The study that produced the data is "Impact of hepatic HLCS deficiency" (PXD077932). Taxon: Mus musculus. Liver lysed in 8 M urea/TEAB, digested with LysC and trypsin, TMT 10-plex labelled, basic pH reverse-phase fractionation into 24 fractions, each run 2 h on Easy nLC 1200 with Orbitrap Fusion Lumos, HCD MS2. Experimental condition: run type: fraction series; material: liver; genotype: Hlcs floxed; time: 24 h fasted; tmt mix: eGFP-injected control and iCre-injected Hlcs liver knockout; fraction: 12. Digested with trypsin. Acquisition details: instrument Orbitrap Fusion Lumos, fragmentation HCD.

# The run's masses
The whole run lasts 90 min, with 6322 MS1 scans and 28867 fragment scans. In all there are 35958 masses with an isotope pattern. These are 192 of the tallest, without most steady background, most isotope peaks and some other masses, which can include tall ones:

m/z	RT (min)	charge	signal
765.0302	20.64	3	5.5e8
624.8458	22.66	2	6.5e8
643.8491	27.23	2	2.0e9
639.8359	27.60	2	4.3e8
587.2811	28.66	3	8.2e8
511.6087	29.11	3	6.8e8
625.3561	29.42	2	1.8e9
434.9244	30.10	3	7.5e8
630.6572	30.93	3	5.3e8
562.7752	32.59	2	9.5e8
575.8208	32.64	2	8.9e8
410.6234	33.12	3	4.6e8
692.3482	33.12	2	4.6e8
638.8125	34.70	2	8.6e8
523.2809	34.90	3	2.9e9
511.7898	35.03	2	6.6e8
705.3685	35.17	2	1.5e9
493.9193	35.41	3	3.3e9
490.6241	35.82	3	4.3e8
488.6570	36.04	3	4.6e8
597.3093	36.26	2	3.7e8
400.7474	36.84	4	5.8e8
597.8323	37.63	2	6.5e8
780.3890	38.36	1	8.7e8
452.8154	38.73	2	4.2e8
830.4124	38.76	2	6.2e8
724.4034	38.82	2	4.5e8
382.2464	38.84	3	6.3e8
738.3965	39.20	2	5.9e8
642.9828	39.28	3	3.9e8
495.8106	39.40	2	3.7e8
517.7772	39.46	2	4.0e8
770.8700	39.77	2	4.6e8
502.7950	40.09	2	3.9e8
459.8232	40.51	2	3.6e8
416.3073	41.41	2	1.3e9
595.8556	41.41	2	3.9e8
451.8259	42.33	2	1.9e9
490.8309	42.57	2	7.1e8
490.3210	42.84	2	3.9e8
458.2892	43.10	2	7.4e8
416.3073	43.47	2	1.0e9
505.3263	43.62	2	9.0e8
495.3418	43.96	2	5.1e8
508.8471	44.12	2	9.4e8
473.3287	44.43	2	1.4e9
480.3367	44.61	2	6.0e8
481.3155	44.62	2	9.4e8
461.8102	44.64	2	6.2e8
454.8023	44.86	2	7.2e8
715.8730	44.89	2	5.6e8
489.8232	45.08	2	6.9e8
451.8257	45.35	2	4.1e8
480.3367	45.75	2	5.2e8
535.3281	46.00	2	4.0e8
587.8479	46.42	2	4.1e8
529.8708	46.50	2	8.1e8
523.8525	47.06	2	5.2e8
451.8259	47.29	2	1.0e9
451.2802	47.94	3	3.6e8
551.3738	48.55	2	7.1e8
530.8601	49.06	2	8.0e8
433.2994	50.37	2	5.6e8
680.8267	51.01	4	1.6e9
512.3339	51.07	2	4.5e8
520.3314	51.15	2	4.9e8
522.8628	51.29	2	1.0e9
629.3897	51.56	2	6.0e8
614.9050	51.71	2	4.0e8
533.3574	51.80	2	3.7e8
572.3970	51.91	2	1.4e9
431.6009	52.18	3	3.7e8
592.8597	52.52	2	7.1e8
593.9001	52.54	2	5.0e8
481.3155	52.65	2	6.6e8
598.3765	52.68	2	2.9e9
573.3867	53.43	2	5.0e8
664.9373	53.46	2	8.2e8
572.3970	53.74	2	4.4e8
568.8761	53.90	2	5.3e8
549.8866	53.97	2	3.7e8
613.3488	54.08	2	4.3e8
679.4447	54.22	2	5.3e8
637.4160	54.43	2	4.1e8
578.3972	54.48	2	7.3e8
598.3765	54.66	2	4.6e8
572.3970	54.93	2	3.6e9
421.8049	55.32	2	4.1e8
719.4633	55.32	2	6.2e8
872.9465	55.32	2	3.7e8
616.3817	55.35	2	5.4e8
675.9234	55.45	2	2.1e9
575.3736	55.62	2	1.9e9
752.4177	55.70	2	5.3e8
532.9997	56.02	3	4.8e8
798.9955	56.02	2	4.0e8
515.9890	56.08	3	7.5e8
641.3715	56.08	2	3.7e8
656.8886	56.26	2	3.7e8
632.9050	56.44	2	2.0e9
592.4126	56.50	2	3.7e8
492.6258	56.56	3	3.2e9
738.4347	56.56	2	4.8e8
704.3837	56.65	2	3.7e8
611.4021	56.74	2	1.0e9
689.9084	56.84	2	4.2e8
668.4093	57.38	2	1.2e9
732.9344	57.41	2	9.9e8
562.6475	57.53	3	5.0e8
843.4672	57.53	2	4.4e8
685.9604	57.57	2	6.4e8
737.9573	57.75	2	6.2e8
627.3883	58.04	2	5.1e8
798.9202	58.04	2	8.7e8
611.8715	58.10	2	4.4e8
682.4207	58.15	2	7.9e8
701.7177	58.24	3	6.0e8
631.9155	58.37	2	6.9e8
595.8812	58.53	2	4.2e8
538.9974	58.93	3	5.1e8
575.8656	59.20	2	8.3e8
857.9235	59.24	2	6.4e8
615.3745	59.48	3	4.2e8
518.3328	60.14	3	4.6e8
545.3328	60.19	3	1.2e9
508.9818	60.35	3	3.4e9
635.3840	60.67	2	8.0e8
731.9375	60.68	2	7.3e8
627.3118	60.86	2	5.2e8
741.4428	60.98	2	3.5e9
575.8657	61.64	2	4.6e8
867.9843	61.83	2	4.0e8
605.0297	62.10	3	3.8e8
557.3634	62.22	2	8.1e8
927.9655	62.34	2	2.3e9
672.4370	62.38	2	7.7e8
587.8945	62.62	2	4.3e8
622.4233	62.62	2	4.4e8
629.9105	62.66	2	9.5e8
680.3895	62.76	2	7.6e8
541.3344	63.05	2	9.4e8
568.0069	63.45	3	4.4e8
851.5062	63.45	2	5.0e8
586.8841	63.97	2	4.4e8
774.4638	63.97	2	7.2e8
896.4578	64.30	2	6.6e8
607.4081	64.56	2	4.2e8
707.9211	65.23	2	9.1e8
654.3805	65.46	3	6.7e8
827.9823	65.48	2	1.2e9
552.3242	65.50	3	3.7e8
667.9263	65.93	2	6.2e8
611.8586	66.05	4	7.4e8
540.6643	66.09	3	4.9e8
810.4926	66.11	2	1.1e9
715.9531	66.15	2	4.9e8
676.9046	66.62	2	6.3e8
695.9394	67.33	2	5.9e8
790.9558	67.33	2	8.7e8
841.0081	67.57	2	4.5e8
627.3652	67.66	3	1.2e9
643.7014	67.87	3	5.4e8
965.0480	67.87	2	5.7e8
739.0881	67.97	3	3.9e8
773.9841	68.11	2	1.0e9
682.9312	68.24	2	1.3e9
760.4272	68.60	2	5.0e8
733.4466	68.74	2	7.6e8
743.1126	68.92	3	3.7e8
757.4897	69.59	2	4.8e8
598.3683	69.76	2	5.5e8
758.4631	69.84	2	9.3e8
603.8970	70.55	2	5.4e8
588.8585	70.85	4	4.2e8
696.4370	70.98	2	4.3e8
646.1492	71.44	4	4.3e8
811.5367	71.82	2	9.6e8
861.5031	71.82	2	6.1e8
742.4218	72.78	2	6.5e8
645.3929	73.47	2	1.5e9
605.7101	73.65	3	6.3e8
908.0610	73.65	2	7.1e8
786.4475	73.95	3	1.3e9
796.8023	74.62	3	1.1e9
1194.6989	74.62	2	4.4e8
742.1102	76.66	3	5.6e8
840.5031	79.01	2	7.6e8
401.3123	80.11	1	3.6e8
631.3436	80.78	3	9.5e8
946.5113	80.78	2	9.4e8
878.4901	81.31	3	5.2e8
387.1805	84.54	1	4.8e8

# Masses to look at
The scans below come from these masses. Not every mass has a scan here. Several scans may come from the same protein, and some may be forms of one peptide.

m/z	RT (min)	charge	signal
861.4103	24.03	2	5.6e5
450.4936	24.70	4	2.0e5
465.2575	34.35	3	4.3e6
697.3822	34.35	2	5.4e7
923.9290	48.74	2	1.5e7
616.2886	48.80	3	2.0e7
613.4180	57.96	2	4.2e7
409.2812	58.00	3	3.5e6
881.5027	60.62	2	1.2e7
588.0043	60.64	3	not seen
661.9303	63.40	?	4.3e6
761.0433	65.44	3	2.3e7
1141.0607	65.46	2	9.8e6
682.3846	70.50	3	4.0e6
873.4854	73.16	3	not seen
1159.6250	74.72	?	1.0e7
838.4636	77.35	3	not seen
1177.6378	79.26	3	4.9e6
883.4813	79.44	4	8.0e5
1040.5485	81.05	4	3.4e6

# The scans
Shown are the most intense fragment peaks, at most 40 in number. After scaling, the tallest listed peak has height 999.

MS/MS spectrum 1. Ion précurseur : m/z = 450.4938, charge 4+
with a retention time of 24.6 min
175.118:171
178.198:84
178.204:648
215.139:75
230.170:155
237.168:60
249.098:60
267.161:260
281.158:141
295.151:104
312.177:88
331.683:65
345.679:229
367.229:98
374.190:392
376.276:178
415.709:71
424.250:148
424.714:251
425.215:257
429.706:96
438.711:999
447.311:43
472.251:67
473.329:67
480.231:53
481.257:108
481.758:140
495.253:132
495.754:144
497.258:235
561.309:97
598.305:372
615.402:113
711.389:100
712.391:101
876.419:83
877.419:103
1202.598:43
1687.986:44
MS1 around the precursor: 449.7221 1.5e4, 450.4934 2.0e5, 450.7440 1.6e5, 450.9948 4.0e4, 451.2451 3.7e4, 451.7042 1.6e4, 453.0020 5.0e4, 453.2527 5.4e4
Sequence: (+229.16)-HGHEGEIVITGQHR, 0.99
Source protein: Activating signal cointegrator 1 complex subunit 1 (Ascc1, Q9D8Z1)
Explained peaks: y1 at 175.118 | y2 at 312.177 | y4 at 497.258 | y5 at 598.305 | y6 at 711.389 | b1 at 367.229 | b2 at 424.250 | b3 at 561.309 | b3++ at 281.158 | b4++ at 345.679 | b5++ at 374.190 | b6 at 876.419 | b6++ at 438.711 | b7++ at 495.253 | y2-NH3 at 295.151 | y4-NH3 at 480.231 | b6-H2O++ at 429.706 | int IT at 215.139 | intact tag at 230.170 | b7++ isotope at 495.754

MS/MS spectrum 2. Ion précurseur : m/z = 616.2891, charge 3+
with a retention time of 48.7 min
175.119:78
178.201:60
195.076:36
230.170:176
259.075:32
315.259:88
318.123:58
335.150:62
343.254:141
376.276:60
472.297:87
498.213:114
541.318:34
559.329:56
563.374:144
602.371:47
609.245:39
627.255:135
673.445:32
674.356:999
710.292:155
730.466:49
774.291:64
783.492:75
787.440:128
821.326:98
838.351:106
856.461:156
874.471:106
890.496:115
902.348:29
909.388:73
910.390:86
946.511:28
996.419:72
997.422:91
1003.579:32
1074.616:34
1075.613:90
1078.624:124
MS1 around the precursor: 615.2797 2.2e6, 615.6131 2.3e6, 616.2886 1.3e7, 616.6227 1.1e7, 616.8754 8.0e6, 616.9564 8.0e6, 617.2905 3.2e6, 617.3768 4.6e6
Sequence: (+229.16)-LESDISAQM(+15.99)EYC(+57.02)R, 0.99
Source protein: Fibrinogen beta chain (Fgb, Q8K0E8)
Explained peaks: y1 at 175.119 | y2 at 335.150 | y3 at 498.213 | y4 at 627.255 | y5 at 774.291 | y6 at 902.348 | b1 at 343.254 | b2 at 472.297 | b3 at 559.329 | b4 at 674.356 | b5 at 787.440 | b6 at 874.471 | y2-NH3 at 318.123 | y4-H2O at 609.245 | y5-CH4SO at 710.292 | y6-CH4SO at 838.351 | y7-CH4SO at 909.388 | y8-CH4SO at 996.419 | b3-H2O at 541.318 | b6-H2O at 856.461 | a1 at 315.259 | intact tag at 230.170

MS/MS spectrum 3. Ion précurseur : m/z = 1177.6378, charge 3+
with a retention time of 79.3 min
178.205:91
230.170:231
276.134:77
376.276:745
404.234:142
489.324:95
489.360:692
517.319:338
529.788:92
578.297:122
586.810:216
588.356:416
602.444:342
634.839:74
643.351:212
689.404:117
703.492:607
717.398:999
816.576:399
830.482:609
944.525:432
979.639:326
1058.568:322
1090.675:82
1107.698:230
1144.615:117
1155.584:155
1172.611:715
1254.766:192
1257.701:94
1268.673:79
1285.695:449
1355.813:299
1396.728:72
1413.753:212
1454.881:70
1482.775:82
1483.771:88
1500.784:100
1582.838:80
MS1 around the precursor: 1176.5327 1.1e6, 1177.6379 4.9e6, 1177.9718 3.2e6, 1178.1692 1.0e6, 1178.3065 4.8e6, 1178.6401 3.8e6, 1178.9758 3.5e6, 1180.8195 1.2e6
Sequence: (+229.16)-SSIAELNNNIQSVSDTSSVTFQYLTLLK(+229.16), 0.99
Source protein: Fibrinogen beta chain (Fgb, Q8K0E8)
Explained peaks: y1 at 376.276 | y2 at 489.360 | y3 at 602.444 | y4 at 703.492 | y5 at 816.576 | y6 at 979.639 | y7 at 1107.698 | y8 at 1254.766 | y9 at 1355.813 | y10 at 1454.881 | b2 at 404.234 | b3 at 517.319 | b4 at 588.356 | b5 at 717.398 | b6 at 830.482 | b7 at 944.525 | b8 at 1058.568 | b9 at 1172.611 | b10 at 1285.695 | b11 at 1413.753 | b12 at 1500.784 | y7-NH3 at 1090.675 | b9-NH3 at 1155.584 | b10-NH3 at 1268.673 | b11-NH3 at 1396.728 | b12-H2O at 1482.775 | b12-NH3 at 1483.771 | b13-NH3 at 1582.838 | a3 at 489.324 | a5 at 689.404 | a9 at 1144.615 | a10 at 1257.701 | int FQ at 276.134 | intact tag at 230.170

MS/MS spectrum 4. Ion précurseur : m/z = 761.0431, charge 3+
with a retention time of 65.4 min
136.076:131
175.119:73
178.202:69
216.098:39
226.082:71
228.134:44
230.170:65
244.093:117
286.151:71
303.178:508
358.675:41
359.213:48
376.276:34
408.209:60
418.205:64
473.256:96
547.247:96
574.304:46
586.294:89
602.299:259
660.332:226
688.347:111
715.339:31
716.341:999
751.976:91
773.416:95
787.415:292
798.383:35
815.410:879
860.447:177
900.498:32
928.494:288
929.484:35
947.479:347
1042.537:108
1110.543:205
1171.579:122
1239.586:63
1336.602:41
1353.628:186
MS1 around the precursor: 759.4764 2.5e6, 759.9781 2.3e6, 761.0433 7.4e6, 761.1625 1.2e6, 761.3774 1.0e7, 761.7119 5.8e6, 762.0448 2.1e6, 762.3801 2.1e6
Sequence: (+229.16)-ENENVINEYSSILEDQR, 0.99
Source protein: Fibrinogen beta chain (Fgb, Q8K0E8)
Explained peaks: y1 at 175.119 | y2 at 303.178 | y3 at 418.205 | y4 at 547.247 | y5 at 660.332 | y6 at 773.416 | y7 at 860.447 | y8 at 947.479 | y9 at 1110.543 | y10 at 1239.586 | y11 at 1353.628 | b1 at 359.213 | b2 at 473.256 | b3 at 602.299 | b4 at 716.341 | b5 at 815.410 | b6 at 928.494 | b7 at 1042.537 | b8 at 1171.579 | y2-NH3 at 286.151 | y11-NH3 at 1336.602 | b5-NH3 at 798.383 | a3 at 574.304 | a4 at 688.347 | a5 at 787.415 | a6 at 900.498 | int NE-CO at 216.098 | int NE-H2O at 226.082 | int IN at 228.134 | int NE at 244.093 | imm(Y) at 136.076 | intact tag at 230.170

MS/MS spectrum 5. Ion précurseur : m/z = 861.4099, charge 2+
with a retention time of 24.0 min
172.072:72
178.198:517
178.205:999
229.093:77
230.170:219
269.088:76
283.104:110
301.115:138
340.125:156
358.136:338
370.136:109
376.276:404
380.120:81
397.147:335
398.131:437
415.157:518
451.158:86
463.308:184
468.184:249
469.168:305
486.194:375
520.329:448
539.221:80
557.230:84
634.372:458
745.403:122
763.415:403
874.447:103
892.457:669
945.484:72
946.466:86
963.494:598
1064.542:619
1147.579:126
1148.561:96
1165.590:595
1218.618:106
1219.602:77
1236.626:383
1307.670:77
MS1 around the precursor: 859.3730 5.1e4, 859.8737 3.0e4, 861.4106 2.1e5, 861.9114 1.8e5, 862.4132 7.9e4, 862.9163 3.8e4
Sequence: (+42.01)-SGNGGAATTAEENGSK(+229.16), 0.99
Source protein: Porphobilinogen deaminase (Hmbs, P22907)
Explained peaks: y1 at 376.276 | y2 at 463.308 | y3 at 520.329 | y4 at 634.372 | y5 at 763.415 | y6 at 892.457 | y7 at 963.494 | y8 at 1064.542 | y9 at 1165.590 | y10 at 1236.626 | y11 at 1307.670 | b3 at 301.115 | b4 at 358.136 | b5 at 415.157 | b6 at 486.194 | b7 at 557.230 | y5-H2O at 745.403 | y6-H2O at 874.447 | y7-H2O at 945.484 | y7-NH3 at 946.466 | y9-H2O at 1147.579 | y9-NH3 at 1148.561 | y10-H2O at 1218.618 | y10-NH3 at 1219.602 | b3-H2O at 283.104 | b4-H2O at 340.125 | b5-H2O at 397.147 | b5-NH3 at 398.131 | b6-H2O at 468.184 | b6-NH3 at 469.168 | b7-H2O at 539.221 | int GN at 172.072 | int GNG at 229.093 | intact tag at 230.170

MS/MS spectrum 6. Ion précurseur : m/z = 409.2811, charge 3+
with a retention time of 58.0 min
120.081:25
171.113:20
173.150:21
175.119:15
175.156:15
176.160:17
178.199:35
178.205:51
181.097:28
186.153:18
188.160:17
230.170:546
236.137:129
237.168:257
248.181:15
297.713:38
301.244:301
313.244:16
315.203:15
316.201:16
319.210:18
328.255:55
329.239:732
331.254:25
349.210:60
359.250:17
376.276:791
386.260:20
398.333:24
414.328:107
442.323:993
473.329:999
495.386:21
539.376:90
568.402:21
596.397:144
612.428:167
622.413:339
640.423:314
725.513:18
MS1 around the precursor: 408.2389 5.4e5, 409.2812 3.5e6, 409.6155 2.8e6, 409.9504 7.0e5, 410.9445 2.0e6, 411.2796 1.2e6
Sequence: (+229.16)-VLPTIPK(+229.16), 0.99
Source protein: Coatomer subunit beta' (Copb2, O55029)
Explained peaks: y1 at 376.276 | y2 at 473.329 | y2++ at 237.168 | b1 at 329.239 | b2 at 442.323 | b3 at 539.376 | b4 at 640.423 | y1-NH3 at 359.250 | y3-H2O at 568.402 | b4-H2O at 622.413 | a1 at 301.244 | a2 at 414.328 | a4 at 612.428 | intact tag at 230.170

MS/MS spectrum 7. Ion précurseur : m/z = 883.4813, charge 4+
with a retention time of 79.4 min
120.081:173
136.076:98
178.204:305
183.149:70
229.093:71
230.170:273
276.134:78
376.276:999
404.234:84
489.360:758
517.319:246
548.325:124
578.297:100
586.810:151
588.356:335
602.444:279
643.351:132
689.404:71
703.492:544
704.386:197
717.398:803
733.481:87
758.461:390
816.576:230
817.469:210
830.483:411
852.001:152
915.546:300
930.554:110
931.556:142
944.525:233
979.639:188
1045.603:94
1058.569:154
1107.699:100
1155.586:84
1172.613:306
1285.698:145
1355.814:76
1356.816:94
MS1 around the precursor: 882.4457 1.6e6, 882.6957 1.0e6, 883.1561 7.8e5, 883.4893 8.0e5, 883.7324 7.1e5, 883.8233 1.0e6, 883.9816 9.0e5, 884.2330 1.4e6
Same neutral mass as scan 3, at another charge and at about the same time. Recurring here: that scan's y1, y2, y3, y4, y5, y6, y7 and y9.
Sequence: (+229.16)-SSIAELNNNIQSVSDTSSVTFQYLTLLK(+229.16), 0.99
Source protein: Fibrinogen beta chain (Fgb, Q8K0E8)
Explained peaks: y1 at 376.276 | y2 at 489.360 | y3 at 602.444 | y4 at 703.492 | y5 at 816.576 | y6 at 979.639 | y7 at 1107.699 | y9 at 1355.814 | b2 at 404.234 | b3 at 517.319 | b4 at 588.356 | b5 at 717.398 | b6 at 830.483 | b7 at 944.525 | b8 at 1058.569 | b9 at 1172.613 | b10 at 1285.698 | b9-NH3 at 1155.586 | a5 at 689.404 | int NN at 229.093 | int FQ at 276.134 | imm(F) at 120.081 | imm(Y) at 136.076 | intact tag at 230.170 | y9 isotope at 1356.816

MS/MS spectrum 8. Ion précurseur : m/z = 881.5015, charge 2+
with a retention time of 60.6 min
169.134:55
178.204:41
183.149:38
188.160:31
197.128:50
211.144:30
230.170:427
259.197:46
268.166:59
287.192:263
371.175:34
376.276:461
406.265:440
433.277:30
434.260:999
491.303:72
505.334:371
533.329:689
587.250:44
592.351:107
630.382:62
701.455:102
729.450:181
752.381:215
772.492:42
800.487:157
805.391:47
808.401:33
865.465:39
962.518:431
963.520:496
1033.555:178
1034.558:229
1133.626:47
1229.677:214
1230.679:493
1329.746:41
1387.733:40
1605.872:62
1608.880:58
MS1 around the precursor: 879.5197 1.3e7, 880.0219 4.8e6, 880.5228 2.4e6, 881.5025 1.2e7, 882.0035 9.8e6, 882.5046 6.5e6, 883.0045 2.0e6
Sequence: (+229.16)-GFVPVAPIC(+57.02)TDK(+229.16), 0.99
Source protein: Putative protein-lysine deacylase ABHD14B (Abhd14b, Q8VCR7)
Explained peaks: y1 at 376.276 | y2 at 491.303 | y3 at 592.351 | y4 at 752.381 | y5 at 865.465 | y6 at 962.518 | y7 at 1033.555 | y9 at 1229.677 | b1 at 287.192 | b2 at 434.260 | b3 at 533.329 | b4 at 630.382 | b5 at 729.450 | b6 at 800.487 | a1 at 259.197 | a2 at 406.265 | a3 at 505.334 | a5 at 701.455 | a6 at 772.492 | int VP-CO at 169.134 | int PI-CO at 183.149 | int VP at 197.128 | int PI at 211.144 | int PVA at 268.166 | int PIC(+57.02) at 371.175 | int PIC(+57.02)TD at 587.250 | intact tag at 230.170 | y6 isotope at 963.520 | y7 isotope at 1034.558

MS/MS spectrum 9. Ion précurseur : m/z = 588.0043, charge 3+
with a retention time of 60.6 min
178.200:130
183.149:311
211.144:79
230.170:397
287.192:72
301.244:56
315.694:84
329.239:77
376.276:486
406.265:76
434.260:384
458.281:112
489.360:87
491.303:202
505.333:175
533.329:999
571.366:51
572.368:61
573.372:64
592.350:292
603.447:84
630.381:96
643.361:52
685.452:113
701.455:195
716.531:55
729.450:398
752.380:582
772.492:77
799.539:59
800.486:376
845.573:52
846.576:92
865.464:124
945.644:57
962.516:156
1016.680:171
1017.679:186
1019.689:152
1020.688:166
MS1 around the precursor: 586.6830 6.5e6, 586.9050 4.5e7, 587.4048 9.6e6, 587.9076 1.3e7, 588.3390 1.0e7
Same neutral mass as scan 8, in a different charge state and at about the same time. Shared peaks include scan 8's b5, b6, y1, y2, y3, y4, y5 and y6.
Sequence: (+229.16)-GFVPVAPIC(+57.02)TDK(+229.16), 0.99
Source protein: Putative protein-lysine deacylase ABHD14B (Abhd14b, Q8VCR7)
Explained peaks: y1 at 376.276 | y2 at 491.303 | y3 at 592.350 | y4 at 752.380 | y5 at 865.464 | y6 at 962.516 | b1 at 287.192 | b2 at 434.260 | b3 at 533.329 | b4 at 630.381 | b5 at 729.450 | b6 at 800.486 | a2 at 406.265 | a3 at 505.333 | a5 at 701.455 | a6 at 772.492 | int PI-CO at 183.149 | int PI at 211.144 | intact tag at 230.170

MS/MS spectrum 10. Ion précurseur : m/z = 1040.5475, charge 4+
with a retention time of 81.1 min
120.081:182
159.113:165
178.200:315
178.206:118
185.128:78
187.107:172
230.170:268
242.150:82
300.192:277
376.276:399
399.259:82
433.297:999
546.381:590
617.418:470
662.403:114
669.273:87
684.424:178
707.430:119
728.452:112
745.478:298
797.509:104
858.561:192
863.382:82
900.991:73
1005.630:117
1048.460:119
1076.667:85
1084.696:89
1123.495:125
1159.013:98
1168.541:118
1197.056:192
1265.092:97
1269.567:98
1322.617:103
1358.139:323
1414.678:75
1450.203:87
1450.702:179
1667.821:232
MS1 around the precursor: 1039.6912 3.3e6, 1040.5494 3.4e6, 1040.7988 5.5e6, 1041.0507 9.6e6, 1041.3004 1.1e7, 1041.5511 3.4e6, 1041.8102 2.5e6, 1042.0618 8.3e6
Sequence: SVLVTTGFPTHFNHEPPEETDGPPGAIALAAFLQALGK(+229.16), 0.90
Source protein: D-glutamate cyclase, mitochondrial (Dglucy, Q8BH86)
Explained peaks: y1 at 376.276 | y2 at 433.297 | y3 at 546.381 | y4 at 617.418 | y5 at 745.478 | y6 at 858.561 | y7 at 1005.630 | y8 at 1076.667 | b2 at 187.107 | b3 at 300.192 | b4 at 399.259 | b15 at 1667.821 | b21++ at 1168.541 | b22++ at 1197.056 | b25++ at 1322.617 | b26++ at 1358.139 | b27++ at 1414.678 | b28++ at 1450.203 | y5-NH3 at 728.452 | a2 at 159.113 | int AI at 185.128 | int LQ at 242.150 | int PPEETD at 669.273 | imm(F) at 120.081 | intact tag at 230.170 | b28++ isotope at 1450.702

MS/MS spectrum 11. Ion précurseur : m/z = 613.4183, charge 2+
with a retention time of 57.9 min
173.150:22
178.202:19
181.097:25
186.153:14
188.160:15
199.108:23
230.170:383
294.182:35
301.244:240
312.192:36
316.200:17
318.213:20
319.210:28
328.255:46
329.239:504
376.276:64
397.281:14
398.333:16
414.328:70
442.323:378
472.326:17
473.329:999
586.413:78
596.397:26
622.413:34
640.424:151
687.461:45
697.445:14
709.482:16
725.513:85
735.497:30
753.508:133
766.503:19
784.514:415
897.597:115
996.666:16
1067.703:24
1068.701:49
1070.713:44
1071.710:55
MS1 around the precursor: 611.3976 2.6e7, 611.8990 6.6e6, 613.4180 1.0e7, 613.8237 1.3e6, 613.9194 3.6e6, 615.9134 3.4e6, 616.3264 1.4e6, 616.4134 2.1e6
The same neutral mass as scan 6, in a different charge state and at about the same time. Shared peaks include scan 6's b1, b2, b4, y1 and y2.
Sequence: (+229.16)-VLPTIPK(+229.16), 0.99
Source protein: Coatomer subunit beta' (Copb2, O55029)
Explained peaks: y1 at 376.276 | y2 at 473.329 | y3 at 586.413 | y4 at 687.461 | y5 at 784.514 | y6 at 897.597 | b1 at 329.239 | b2 at 442.323 | b4 at 640.424 | b5 at 753.508 | y5-H2O at 766.503 | b4-H2O at 622.413 | b5-H2O at 735.497 | a1 at 301.244 | a2 at 414.328 | a5 at 725.513 | int PT-H2O at 181.097 | int PT at 199.108 | int LPT-H2O at 294.182 | int LPT at 312.192 | intact tag at 230.170

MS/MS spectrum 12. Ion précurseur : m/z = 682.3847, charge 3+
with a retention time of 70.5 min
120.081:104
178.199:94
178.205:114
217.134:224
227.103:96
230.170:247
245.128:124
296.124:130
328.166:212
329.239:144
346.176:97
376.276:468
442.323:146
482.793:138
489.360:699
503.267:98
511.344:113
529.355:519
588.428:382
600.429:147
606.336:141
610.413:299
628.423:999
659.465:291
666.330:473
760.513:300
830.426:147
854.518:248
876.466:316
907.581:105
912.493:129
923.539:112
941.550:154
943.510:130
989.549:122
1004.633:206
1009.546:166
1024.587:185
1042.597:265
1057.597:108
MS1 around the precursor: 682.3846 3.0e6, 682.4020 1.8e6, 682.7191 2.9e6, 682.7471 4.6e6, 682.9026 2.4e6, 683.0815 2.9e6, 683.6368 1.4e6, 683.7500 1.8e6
Sequence: (+229.16)-ESGYPLIILSHGLGGFR, 0.90
Source protein: Platelet-activating factor acetylhydrolase 2, cytoplasmic (Pafah2, Q8VDG7)
Explained peaks: y6 at 606.336 | y8 at 830.426 | y9 at 943.510 | b3 at 503.267 | b4 at 666.330 | b6 at 876.466 | b7 at 989.549 | imm(F) at 120.081 | intact tag at 230.170

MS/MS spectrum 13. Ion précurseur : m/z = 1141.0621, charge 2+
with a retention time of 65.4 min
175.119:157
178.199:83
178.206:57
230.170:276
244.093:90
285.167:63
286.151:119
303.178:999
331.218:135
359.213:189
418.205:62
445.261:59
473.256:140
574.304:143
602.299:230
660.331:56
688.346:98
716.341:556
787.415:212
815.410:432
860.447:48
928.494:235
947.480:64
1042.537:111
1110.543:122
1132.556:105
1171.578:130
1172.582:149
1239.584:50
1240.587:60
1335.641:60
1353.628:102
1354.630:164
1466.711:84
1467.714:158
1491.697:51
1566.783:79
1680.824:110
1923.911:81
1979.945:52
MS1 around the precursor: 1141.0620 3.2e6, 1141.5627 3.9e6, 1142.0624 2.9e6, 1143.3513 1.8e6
The same neutral mass as scan 4, at another charge and at about the same time. The peaks in common include scan 4's y2, y3, y5, y7, y8, y9, y10 and y11.
Sequence: (+229.16)-ENENVINEYSSILEDQR, 0.99
Source protein: Fibrinogen beta chain (Fgb, Q8K0E8)
Explained peaks: y1 at 175.119 | y2 at 303.178 | y3 at 418.205 | y5 at 660.331 | y7 at 860.447 | y8 at 947.480 | y9 at 1110.543 | y10 at 1239.584 | y11 at 1353.628 | y12 at 1466.711 | b1 at 359.213 | b2 at 473.256 | b3 at 602.299 | b4 at 716.341 | b5 at 815.410 | b6 at 928.494 | b7 at 1042.537 | b8 at 1171.578 | y2-H2O at 285.167 | y2-NH3 at 286.151 | a1 at 331.218 | a2 at 445.261 | a3 at 574.304 | a4 at 688.346 | a5 at 787.415 | precursor-NH3++ at 1132.556 | int NE at 244.093 | intact tag at 230.170 | b8 isotope at 1172.582 | y10 isotope at 1240.587 | y11 isotope at 1354.630

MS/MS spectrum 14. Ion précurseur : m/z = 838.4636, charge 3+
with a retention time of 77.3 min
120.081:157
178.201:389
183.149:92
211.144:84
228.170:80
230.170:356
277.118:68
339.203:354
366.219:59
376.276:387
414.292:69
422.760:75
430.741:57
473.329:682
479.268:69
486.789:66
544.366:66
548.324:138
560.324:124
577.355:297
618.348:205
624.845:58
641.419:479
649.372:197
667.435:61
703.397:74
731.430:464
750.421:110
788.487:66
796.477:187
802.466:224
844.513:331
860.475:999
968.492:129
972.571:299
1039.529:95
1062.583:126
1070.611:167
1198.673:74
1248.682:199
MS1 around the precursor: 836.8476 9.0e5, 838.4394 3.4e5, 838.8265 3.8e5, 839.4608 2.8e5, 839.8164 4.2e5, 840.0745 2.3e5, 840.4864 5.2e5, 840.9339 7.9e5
Sequence: (+229.16)-ALYPGIQFEIIAMSTTGDK(+229.16), 0.99
Source protein: Porphobilinogen deaminase (Hmbs, P22907)
Explained peaks: y1 at 376.276 | y3 at 548.324 | y4 at 649.372 | y5 at 750.421 | y7 at 968.492 | y8 at 1039.529 | b2 at 414.292 | b3 at 577.355 | b5 at 731.430 | b6 at 844.513 | b7 at 972.571 | b9 at 1248.682 | y10-NH3++ at 624.845 | imm(F) at 120.081 | intact tag at 230.170

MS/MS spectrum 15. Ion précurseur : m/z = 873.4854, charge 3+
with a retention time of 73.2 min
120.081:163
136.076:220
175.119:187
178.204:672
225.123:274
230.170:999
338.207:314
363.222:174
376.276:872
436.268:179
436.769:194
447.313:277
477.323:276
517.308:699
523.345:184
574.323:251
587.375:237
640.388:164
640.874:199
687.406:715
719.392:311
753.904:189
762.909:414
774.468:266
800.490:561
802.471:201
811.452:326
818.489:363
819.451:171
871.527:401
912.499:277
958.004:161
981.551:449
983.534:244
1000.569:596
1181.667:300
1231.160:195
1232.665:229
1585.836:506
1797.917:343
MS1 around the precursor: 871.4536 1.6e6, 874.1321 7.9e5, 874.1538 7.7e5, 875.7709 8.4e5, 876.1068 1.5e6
Sequence: (+229.16)-SFK(+229.16)PDFGAESIYGGFLLGVR, 0.90
Source protein: Coatomer subunit beta' (Copb2, O55029)
Explained peaks: y1 at 175.119 | y8 at 818.489 | y9 at 981.551 | y11 at 1181.667 | y15 at 1585.836 | y17 at 1797.917 | b5++ at 517.308 | b9++ at 719.392 | b10++ at 762.909 | b11++ at 819.451 | b14++ at 958.004 | b10-H2O++ at 753.904 | imm(F) at 120.081 | imm(Y) at 136.076 | intact tag at 230.170

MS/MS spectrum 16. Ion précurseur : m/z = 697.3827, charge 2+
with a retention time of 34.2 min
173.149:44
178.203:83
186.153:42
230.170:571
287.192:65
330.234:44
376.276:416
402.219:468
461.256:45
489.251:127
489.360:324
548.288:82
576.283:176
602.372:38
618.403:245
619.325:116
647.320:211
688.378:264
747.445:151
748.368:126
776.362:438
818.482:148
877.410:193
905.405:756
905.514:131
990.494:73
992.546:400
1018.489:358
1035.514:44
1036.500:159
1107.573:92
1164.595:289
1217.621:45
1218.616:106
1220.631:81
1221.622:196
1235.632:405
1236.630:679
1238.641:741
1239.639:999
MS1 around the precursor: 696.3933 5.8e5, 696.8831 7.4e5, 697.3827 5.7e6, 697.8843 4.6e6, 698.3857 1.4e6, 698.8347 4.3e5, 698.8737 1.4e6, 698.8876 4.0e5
Sequence: (+229.16)-GDSSAEELK(+229.16), 0.99
Source protein: Large ribosomal subunit protein eL13 (Rpl13, P47963)
Explained peaks: y1 at 376.276 | y2 at 489.360 | y3 at 618.403 | y4 at 747.445 | y5 at 818.482 | y6 at 905.514 | y7 at 992.546 | y8 at 1107.573 | b1 at 287.192 | b2 at 402.219 | b3 at 489.251 | b4 at 576.283 | b5 at 647.320 | b6 at 776.362 | b7 at 905.405 | b8 at 1018.489 | a3 at 461.256 | a4 at 548.288 | a5 at 619.325 | a6 at 748.368 | a7 at 877.410 | a8 at 990.494 | precursor-H2O++ at 688.378 | intact tag at 230.170

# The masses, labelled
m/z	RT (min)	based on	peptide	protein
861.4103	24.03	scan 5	(+42.01)-SGNGGAATTAEENGSK(+229.16)	Hmbs
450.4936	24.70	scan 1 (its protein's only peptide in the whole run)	(+229.16)-HGHEGEIVITGQHR	Ascc1 (rests on one peptide)
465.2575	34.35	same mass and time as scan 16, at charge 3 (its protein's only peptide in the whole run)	(+229.16)-GDSSAEELK(+229.16)	Rpl13 (rests on one peptide)
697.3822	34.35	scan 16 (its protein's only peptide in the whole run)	(+229.16)-GDSSAEELK(+229.16)	Rpl13 (rests on one peptide)
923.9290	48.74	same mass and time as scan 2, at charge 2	(+229.16)-LESDISAQM(+15.99)EYC(+57.02)R	Fgb
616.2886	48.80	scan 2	(+229.16)-LESDISAQM(+15.99)EYC(+57.02)R	Fgb
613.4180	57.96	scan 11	(+229.16)-VLPTIPK(+229.16)	Copb2
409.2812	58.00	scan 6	(+229.16)-VLPTIPK(+229.16)	Copb2
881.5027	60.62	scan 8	(+229.16)-GFVPVAPIC(+57.02)TDK(+229.16)	Abhd14b
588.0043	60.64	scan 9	(+229.16)-GFVPVAPIC(+57.02)TDK(+229.16)	Abhd14b
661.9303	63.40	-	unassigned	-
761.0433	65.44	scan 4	(+229.16)-ENENVINEYSSILEDQR	Fgb
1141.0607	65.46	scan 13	(+229.16)-ENENVINEYSSILEDQR	Fgb
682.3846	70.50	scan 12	(+229.16)-ESGYPLIILSHGLGGFR	Pafah2
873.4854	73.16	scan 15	(+229.16)-SFK(+229.16)PDFGAESIYGGFLLGVR	Copb2
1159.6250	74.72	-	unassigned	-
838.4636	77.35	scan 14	(+229.16)-ALYPGIQFEIIAMSTTGDK(+229.16)	Hmbs
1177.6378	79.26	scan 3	(+229.16)-SSIAELNNNIQSVSDTSSVTFQYLTLLK(+229.16)	Fgb
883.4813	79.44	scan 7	(+229.16)-SSIAELNNNIQSVSDTSSVTFQYLTLLK(+229.16)	Fgb
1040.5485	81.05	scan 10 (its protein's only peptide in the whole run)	SVLVTTGFPTHFNHEPPEETDGPPGAIALAAFLQALGK(+229.16)	Dglucy (rests on one peptide)

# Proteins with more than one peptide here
- Scans 2, 3, 4, 7 and 13: 3 peptides of Fibrinogen beta chain (Fgb, Q8K0E8). These scans cover residues 115-142, 154-170 and 202-214 of its 481 residues.
- Scans 5 and 14: 2 peptides of Porphobilinogen deaminase (Hmbs, P22907). These scans cover residues 2-17 and 44-62 of its 361 residues.
- Scans 6, 11 and 15: 2 peptides of Coatomer subunit beta' (Copb2, O55029). These scans cover residues 423-442 and 609-615 of its 905 residues.